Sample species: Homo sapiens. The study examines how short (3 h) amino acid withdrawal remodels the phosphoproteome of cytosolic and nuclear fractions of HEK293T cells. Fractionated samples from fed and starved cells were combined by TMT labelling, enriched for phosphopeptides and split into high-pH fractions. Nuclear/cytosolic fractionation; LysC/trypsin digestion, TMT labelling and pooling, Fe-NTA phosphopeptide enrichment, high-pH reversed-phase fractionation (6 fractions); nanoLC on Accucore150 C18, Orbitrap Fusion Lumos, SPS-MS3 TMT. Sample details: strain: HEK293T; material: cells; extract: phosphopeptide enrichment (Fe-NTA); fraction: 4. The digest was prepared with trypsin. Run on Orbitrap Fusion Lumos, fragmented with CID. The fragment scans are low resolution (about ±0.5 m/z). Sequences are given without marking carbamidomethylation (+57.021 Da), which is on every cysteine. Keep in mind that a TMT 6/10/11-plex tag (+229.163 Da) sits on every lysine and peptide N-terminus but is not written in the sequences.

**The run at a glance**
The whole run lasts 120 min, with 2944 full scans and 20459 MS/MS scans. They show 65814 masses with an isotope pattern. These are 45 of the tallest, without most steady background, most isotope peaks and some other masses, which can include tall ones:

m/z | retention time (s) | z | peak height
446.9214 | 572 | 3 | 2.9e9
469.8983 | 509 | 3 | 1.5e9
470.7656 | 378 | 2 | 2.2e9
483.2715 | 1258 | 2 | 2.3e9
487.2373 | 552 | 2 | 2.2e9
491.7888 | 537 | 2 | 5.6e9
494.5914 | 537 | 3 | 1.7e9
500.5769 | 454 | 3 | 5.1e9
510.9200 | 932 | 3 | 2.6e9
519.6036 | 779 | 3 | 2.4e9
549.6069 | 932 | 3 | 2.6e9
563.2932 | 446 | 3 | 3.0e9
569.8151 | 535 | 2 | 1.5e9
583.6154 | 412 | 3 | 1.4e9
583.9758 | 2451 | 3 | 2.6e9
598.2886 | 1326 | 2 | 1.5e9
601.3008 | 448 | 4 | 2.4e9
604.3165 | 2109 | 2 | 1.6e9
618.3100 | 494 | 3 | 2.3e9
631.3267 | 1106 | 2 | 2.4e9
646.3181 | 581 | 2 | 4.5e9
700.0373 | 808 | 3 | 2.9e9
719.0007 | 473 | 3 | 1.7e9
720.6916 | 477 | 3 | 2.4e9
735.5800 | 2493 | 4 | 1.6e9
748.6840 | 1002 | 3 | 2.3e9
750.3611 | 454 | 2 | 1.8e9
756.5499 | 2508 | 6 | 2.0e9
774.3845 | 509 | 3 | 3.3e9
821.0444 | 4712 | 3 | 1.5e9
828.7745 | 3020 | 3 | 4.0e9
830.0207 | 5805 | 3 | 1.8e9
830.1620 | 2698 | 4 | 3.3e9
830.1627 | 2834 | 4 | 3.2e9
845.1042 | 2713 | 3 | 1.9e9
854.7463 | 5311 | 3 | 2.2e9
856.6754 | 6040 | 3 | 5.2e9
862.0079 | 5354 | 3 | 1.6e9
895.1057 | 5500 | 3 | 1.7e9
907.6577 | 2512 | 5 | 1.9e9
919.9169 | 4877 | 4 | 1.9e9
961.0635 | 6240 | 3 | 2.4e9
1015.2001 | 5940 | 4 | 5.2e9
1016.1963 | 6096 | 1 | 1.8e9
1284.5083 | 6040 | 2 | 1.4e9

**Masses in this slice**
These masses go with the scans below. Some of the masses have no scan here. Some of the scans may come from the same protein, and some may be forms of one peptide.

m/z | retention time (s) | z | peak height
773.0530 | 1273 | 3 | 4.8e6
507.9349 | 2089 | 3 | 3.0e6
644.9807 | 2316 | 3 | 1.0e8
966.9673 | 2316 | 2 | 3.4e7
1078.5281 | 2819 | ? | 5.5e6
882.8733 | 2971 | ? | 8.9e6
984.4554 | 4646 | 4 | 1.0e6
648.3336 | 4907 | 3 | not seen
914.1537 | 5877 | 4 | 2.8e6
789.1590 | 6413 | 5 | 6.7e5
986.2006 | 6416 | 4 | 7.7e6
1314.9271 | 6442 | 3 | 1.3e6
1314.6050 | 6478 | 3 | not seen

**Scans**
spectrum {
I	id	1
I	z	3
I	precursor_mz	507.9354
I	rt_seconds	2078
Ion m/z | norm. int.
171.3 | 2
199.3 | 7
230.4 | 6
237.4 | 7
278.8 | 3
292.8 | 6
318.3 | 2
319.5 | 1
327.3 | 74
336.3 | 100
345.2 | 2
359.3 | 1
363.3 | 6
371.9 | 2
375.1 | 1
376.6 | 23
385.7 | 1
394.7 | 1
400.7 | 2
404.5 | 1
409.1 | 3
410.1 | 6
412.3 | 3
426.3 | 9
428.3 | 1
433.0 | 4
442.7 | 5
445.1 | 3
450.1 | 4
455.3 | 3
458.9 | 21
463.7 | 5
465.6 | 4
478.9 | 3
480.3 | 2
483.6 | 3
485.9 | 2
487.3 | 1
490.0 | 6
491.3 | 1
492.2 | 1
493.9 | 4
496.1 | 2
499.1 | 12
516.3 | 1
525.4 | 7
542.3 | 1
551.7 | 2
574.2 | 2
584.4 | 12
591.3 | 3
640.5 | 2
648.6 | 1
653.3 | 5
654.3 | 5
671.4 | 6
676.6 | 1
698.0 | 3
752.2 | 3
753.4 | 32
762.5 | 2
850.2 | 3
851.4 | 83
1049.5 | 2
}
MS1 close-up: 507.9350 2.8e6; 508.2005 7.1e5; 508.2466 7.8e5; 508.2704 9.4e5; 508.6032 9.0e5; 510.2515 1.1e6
Plausible peptides:
1. EPS(ph)EVPTPK | 99%
From: High mobility group protein HMG-I/HMG-Y (HMGA1, P17096)
Explained peaks:
* 237.4 = y2++
* 671.4 = y4
* 336.3 = y4++
* 752.2 = b4
* 851.4 = b5
* 426.3 = b5++
* 455.3 = y2-H2O
* 753.4 = b5-H3PO4
* 327.3 = y4-H2O++ or b4-H3PO4++

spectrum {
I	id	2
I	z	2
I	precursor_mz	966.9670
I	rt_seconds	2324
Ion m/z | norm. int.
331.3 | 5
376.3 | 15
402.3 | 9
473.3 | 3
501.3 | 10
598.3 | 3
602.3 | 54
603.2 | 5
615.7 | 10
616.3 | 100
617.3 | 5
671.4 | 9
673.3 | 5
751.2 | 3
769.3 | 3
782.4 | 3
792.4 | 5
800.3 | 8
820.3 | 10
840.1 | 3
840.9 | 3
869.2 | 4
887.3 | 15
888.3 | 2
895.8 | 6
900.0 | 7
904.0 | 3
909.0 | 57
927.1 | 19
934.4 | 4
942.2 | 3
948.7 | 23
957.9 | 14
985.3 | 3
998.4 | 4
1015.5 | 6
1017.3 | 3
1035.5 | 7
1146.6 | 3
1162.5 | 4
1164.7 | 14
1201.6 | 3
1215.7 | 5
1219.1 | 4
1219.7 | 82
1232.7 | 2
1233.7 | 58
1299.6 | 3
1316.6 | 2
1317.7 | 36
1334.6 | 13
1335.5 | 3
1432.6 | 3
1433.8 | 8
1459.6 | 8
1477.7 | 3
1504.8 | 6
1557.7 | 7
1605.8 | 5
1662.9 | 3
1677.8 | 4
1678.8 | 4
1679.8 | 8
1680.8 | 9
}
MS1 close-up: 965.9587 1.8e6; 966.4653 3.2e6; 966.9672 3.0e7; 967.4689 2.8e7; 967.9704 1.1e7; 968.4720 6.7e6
Plausible peptides:
1. TAVDGFQSES(ph)PEK | 99%
From: Chromodomain Y-like protein (CDYL, Q9Y232)
Explained peaks:
* 376.3 = y1
* 602.3 = y3
* 769.3 = y4
* 985.3 = y6
* 1317.7 = y9
* 1432.6 = y10
* 331.3 = b1
* 402.3 = b2
* 501.3 = b3
* 616.3 = b4
* 673.3 = b5
* 820.3 = b6
* 948.7 = b7
* 1035.5 = b8
* 1164.7 = b9
* 1557.7 = b12
* 671.4 = y4-H3PO4
* 800.3 = y5-H3PO4
* 1015.5 = y7-H3PO4
* 1162.5 = y8-H3PO4
* 1219.7 = y9-H3PO4
* 1299.6 = y9-H2O
* 1334.6 = y10-H3PO4
* 1433.8 = y11-H3PO4
* 1504.8 = y12-H3PO4
* 598.3 = b4-H2O
* 1146.6 = b9-H2O
* 1233.7 = b10-H3PO4
* 1459.6 = b12-H3PO4
* 473.3 = a3
* 957.9 = precursor-H2O++
* 603.2 = y3 iso1
* 617.3 = b4 iso1
* 1335.5 = y10-H3PO4 iso1

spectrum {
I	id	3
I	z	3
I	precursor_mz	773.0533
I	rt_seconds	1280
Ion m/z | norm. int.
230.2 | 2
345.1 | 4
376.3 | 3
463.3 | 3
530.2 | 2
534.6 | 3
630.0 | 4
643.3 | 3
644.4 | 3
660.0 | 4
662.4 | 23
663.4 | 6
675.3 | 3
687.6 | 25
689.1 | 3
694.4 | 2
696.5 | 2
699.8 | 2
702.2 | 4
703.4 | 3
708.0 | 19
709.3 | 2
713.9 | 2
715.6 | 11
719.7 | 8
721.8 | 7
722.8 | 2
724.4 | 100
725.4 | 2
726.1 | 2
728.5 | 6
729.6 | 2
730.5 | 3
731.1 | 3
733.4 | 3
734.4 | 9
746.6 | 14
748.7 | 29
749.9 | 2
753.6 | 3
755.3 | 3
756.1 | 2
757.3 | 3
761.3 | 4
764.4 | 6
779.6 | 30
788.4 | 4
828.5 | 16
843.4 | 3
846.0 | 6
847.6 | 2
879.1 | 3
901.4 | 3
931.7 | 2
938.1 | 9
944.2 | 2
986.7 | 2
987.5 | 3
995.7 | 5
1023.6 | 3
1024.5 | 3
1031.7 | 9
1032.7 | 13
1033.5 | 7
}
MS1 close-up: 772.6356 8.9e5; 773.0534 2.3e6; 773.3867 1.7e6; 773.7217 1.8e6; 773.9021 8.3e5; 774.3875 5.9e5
Plausible peptides:
1. DGGALEEKDS(ph)DGAASK | 99%
From: Zinc finger protein castor homolog 1 (CASZ1, Q86V15)
Explained peaks:
* 376.3 = y1
* 463.3 = y2
* 662.4 = y5
* 345.1 = b1
* 643.3 = b5
* 901.4 = b7
* 630.0 = b8++
* 687.6 = b9++
* 828.5 = b11++
* 660.0 = y9-H3PO4++
* 724.4 = y10-H3PO4++
* 938.1 = y15-H3PO4++
* 721.8 = b10-H3PO4++
* 779.6 = b11-H3PO4++
* 843.4 = b13-H3PO4++
* 879.1 = b14-H3PO4++
* 663.4 = y5 iso1

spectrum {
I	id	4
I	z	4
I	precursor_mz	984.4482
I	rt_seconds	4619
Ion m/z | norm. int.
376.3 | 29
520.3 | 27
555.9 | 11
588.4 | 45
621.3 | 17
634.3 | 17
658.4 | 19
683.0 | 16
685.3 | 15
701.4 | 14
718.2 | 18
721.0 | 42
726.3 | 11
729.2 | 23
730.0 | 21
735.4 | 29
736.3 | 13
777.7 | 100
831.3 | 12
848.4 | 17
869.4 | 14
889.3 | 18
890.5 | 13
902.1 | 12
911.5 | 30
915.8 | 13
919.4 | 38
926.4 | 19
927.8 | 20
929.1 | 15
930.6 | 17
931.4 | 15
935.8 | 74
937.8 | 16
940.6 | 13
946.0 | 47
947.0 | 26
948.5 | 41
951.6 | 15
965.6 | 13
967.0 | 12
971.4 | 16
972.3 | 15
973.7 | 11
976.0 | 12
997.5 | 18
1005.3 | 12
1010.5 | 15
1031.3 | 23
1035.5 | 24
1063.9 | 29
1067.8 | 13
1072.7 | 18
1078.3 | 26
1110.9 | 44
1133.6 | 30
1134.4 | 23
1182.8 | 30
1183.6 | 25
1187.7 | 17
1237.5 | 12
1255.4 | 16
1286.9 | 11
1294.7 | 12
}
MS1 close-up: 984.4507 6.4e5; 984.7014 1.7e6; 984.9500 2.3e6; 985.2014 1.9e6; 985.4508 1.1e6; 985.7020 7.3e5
Plausible peptides:
1. QPSSATFSSNQSDNGLDS(ph)DDDQPVEGVITNGSK | 75%
2. QPSSATFSS(ph)NQSDNGLDSDDDQPVEGVITNGSK | 5%
These differ only in where the modification sits.
From: PH domain leucine-rich repeat-containing protein phosphatase 2 (PHLPP2, Q6ZVD8)
Explained peaks (top candidate):
* 376.3 = y1
* 520.3 = y3
* 634.3 = y4
* 735.4 = y5
* 848.4 = y6
* 1133.6 = y9
* 948.5 = b7
* 1035.5 = b8
* 926.4 = b16++
* 1294.7 = b22-H2O++
* 736.3 = y5 iso1

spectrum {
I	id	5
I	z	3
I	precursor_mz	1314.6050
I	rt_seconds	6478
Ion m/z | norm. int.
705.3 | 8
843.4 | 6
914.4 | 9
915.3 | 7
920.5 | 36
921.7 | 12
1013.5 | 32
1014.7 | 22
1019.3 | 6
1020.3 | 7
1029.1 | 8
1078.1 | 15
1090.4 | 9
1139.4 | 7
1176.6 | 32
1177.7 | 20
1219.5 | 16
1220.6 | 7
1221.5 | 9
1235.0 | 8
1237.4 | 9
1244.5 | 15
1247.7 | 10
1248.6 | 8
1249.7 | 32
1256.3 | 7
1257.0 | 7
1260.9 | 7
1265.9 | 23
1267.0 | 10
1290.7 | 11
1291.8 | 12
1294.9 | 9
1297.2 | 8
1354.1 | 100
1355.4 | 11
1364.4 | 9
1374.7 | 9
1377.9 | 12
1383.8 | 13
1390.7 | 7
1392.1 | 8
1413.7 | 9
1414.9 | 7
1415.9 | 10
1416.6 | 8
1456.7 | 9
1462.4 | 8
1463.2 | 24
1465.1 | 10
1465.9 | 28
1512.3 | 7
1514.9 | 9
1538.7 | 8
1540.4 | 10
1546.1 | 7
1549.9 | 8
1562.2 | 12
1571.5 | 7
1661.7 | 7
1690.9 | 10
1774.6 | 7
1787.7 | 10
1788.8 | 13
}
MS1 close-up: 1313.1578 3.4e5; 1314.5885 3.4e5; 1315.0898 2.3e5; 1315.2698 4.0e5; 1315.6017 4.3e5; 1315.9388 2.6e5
Plausible peptides:
1. NVLSSLAVYAEDS(ph)EPES(ph)DGEAGIEAVGSAAEEK | 85%
From: SAP30-binding protein (SAP30BP, Q9UHR5)
Explained peaks:
* 705.3 = y4
* 920.5 = y7
* 1019.3 = y8
* 1090.4 = y9
* 1219.5 = y10
* 1078.1 = y19++
* 1383.8 = y24++
* 1465.1 = y25++
* 1514.9 = y26++
* 1549.9 = y27++
* 843.4 = b6
* 914.4 = b7
* 1013.5 = b8
* 1176.6 = b9
* 1247.7 = b10
* 1787.7 = b14
* 1540.4 = b27++
* 1020.3 = y18-H2O++
* 1029.1 = y19-H3PO4++
* 1235.0 = y22-H3PO4++
* 1374.7 = y24-H2O++
* 1465.9 = y26-H3PO4++
* 1139.4 = b18-H2O++
* 1257.0 = b22-H3PO4++
* 1377.9 = b24-H3PO4++
* 1462.4 = b25++ or b26-H3PO4++
* 915.3 = b7 iso1
* 921.7 = y7 iso1
* 1014.7 = b8 iso1
* 1177.7 = b9 iso1
* 1220.6 = y10 iso1
* 1248.6 = b10 iso1
* 1788.8 = b14 iso1

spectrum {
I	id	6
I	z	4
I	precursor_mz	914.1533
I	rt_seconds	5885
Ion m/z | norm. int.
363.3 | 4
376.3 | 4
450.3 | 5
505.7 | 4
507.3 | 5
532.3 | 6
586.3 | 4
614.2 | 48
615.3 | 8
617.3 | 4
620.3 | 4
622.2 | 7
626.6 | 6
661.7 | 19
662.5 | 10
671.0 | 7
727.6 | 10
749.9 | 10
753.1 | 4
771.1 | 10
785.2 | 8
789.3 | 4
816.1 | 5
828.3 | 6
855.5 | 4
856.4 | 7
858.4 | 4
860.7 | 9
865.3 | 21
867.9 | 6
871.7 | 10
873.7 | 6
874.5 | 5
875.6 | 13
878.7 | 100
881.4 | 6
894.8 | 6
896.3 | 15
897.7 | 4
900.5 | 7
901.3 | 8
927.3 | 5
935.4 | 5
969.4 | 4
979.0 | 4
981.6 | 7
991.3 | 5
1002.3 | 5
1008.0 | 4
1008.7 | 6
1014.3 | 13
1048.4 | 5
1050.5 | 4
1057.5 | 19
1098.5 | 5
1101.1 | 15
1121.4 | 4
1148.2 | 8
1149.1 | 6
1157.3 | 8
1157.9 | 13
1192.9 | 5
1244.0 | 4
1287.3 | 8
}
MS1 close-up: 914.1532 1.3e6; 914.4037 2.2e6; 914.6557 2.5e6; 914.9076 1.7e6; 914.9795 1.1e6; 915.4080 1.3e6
Plausible peptides:
1. DVGLPPDSASTALSSELESSSFVDS(ph)DEDGSTSR | 65%
2. DVGLPPDSASTALSSELESS(ph)SFVDSDEDGSTSR | 10%
3. DVGLPPDSASTALSSELESSS(ph)FVDSDEDGSTSR | 10%
4. DVGLPPDSASTALSSELES(ph)SSFVDSDEDGSTSR | 10%
These differ only in where the modification sits.
From: Segment polarity protein dishevelled homolog DVL-1 (DVL1, O14640)
Explained peaks (top candidate):
* 363.3 = y3
* 450.3 = y4
* 507.3 = y5
* 622.2 = y6
* 1148.2 = y10
* 785.2 = y14++
* 1014.3 = y18++
* 1057.5 = y19++
* 1101.1 = y20++
* 1157.9 = y21++
* 1192.9 = y22++
* 1287.3 = y24++
* 614.2 = b4
* 727.6 = b13++
* 771.1 = b14++
* 878.7 = b16++
* 1050.5 = y10-H3PO4
* 900.5 = y17-H3PO4++
* 615.3 = b4 iso1
* 1149.1 = y10 iso1

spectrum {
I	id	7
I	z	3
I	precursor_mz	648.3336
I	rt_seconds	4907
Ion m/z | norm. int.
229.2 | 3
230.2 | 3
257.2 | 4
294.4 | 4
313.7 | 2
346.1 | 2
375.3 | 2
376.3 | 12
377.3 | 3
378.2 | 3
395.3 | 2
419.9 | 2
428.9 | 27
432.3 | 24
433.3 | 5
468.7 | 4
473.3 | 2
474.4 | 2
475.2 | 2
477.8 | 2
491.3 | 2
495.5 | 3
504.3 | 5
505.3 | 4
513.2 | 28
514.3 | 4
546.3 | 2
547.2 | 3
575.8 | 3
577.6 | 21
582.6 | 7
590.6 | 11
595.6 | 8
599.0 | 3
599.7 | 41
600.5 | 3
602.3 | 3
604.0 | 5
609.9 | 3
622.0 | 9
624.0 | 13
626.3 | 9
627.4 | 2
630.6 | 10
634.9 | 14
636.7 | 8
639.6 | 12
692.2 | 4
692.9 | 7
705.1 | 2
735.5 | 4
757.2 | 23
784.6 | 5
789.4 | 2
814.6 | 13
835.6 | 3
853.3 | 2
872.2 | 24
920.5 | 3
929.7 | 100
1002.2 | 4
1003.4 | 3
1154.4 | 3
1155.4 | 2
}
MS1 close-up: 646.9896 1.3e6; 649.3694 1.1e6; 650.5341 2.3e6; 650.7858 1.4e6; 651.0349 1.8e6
Plausible peptides:
1. S(ph)LEDVTAEYIHK | 80%
2. SLEDVT(ph)AEYIHK | 10%
These differ only in where the modification sits.
From: Ankycorbin (RAI14, Q9P0K7)
Explained peaks (top candidate):
* 376.3 = y1
* 626.3 = y3
* 789.4 = y4
* 595.6 = y8++
* 853.3 = b5
* 477.8 = b6++
* 1154.4 = b8
* 577.6 = b8++
* 428.9 = b6-H3PO4++
* 735.5 = b11-H3PO4++
* 513.2 = y2 or b7++
* 377.3 = y1 iso1
* 627.4 = y3 iso1
* 1155.4 = b8 iso1

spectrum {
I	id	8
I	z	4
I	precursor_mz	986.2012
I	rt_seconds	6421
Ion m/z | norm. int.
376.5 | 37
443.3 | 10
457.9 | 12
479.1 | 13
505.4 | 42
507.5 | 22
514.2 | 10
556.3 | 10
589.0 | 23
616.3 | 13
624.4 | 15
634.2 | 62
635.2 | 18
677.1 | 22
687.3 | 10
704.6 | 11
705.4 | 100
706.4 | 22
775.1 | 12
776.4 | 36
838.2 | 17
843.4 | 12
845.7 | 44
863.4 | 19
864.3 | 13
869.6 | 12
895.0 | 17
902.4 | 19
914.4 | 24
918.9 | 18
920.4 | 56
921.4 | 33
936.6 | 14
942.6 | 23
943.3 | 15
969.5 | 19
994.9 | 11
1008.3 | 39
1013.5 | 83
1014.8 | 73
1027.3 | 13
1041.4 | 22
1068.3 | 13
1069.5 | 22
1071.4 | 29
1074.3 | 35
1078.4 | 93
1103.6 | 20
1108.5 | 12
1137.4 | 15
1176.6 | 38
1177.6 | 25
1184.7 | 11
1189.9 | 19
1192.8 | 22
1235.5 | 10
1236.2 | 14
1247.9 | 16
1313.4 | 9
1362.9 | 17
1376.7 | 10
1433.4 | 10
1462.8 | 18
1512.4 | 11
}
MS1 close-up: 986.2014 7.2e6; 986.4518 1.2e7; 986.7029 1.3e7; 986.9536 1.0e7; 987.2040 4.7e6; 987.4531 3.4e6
The same neutral mass as scan 5, at another charge. Shared peaks include that scan's b6, b7, b8, b9, y4, y7 and y19++.
Plausible peptides:
1. NVLSSLAVYAEDS(ph)EPES(ph)DGEAGIEAVGSAAEEK | 85%
2. NVLSSLAVYAEDS(ph)EPESDGEAGIEAVGS(ph)AAEEK | 10%
3. NVLSSLAVYAEDSEPES(ph)DGEAGIEAVGS(ph)AAEEK | 5%
These differ only in where the modification sits.
From: SAP30-binding protein (SAP30BP, Q9UHR5)
Explained peaks (top candidate):
* 505.4 = y2
* 634.2 = y3
* 705.4 = y4
* 776.4 = y5
* 863.4 = y6
* 920.4 = y7
* 1078.4 = y19++
* 443.3 = b2
* 556.3 = b3
* 843.4 = b6
* 914.4 = b7
* 1013.5 = b8
* 1176.6 = b9
* 1376.7 = b11
* 687.3 = y4-H2O
* 902.4 = y7-H2O
* 1462.8 = b26-H3PO4++
* 635.2 = y3 iso1
* 706.4 = y4 iso1
* 864.3 = y6 iso1
* 921.4 = y7 iso1
* 1177.6 = b9 iso1

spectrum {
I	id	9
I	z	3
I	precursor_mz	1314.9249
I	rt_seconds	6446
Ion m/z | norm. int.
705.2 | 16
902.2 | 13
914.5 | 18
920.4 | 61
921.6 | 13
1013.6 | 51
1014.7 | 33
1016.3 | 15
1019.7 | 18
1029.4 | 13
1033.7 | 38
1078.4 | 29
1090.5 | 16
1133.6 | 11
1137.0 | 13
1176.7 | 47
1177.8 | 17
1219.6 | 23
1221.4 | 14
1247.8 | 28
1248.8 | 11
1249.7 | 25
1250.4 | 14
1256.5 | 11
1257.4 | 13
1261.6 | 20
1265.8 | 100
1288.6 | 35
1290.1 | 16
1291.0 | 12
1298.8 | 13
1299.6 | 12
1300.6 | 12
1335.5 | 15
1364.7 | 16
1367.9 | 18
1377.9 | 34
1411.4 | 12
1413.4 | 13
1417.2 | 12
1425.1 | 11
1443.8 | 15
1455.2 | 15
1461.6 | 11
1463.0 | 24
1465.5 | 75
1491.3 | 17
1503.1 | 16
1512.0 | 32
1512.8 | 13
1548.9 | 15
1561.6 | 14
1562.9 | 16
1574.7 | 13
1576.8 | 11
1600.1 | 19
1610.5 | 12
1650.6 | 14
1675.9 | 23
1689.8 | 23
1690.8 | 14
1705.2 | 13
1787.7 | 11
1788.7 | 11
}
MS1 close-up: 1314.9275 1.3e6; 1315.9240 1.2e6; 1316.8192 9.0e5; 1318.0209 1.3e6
Plausible peptides:
1. NVLSSLAVYAEDS(ph)EPES(ph)DGEAGIEAVGSAAEEK isolated at M+1 | 65%
2. N(deam)VLSSLAVYAEDS(ph)EPES(ph)DGEAGIEAVGSAAEEK | 20%
Either deamidation, or the instrument picked a heavier isotope.
From: SAP30-binding protein (SAP30BP, Q9UHR5)
Explained peaks (top candidate):
* 705.2 = y4
* 920.4 = y7
* 1019.7 = y8
* 1090.5 = y9
* 1219.6 = y10
* 1078.4 = y19++
* 1465.5 = y25++
* 1650.6 = y29++
* 914.5 = b7
* 1013.6 = b8
* 1176.7 = b9
* 1247.8 = b10
* 1787.7 = b14
* 1512.0 = b26++
* 1443.8 = y13-NH3
* 1689.8 = b14-H3PO4
* 1256.5 = b22-H3PO4++
* 1377.9 = b24-H3PO4++
* 1413.4 = b25-H3PO4++
* 1491.3 = b27-H3PO4++
* 1574.7 = b28-H2O++
* 1029.4 = y18++ or y19-H3PO4++
* 1014.7 = b8 iso1
* 1177.8 = b9 iso1
* 1248.8 = b10 iso1
* 1690.8 = b14-H3PO4 iso1
* 1788.7 = b14 iso1

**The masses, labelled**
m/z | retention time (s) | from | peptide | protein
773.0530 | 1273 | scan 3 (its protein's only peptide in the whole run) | DGGALEEKDS(ph)DGAASK | CASZ1 (rests on one peptide)
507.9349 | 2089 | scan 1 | EPS(ph)EVPTPK | HMGA1
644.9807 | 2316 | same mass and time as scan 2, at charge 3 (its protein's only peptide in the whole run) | TAVDGFQSES(ph)PEK | CDYL (rests on one peptide)
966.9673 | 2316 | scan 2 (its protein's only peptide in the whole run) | TAVDGFQSES(ph)PEK | CDYL (rests on one peptide)
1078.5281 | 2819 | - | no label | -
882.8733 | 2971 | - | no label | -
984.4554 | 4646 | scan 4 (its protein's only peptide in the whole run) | QPSSATFSSNQSDNGLDS(ph)DDDQPVEGVITNGSK (site uncertain) | PHLPP2 (rests on one peptide)
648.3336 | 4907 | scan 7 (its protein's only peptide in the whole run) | S(ph)LEDVTAEYIHK (site uncertain) | RAI14 (rests on one peptide)
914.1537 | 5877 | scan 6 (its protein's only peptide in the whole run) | DVGLPPDSASTALSSELESSSFVDS(ph)DEDGSTSR (site uncertain) | DVL1 (rests on one peptide)
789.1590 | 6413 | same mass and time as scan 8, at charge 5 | NVLSSLAVYAEDS(ph)EPES(ph)DGEAGIEAVGSAAEEK (site uncertain) | SAP30BP
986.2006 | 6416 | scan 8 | NVLSSLAVYAEDS(ph)EPES(ph)DGEAGIEAVGSAAEEK (site uncertain) | SAP30BP
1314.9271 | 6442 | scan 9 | NVLSSLAVYAEDS(ph)EPES(ph)DGEAGIEAVGSAAEEK isolated at M+1 (uncertain) | SAP30BP
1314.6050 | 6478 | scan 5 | NVLSSLAVYAEDS(ph)EPES(ph)DGEAGIEAVGSAAEEK | SAP30BP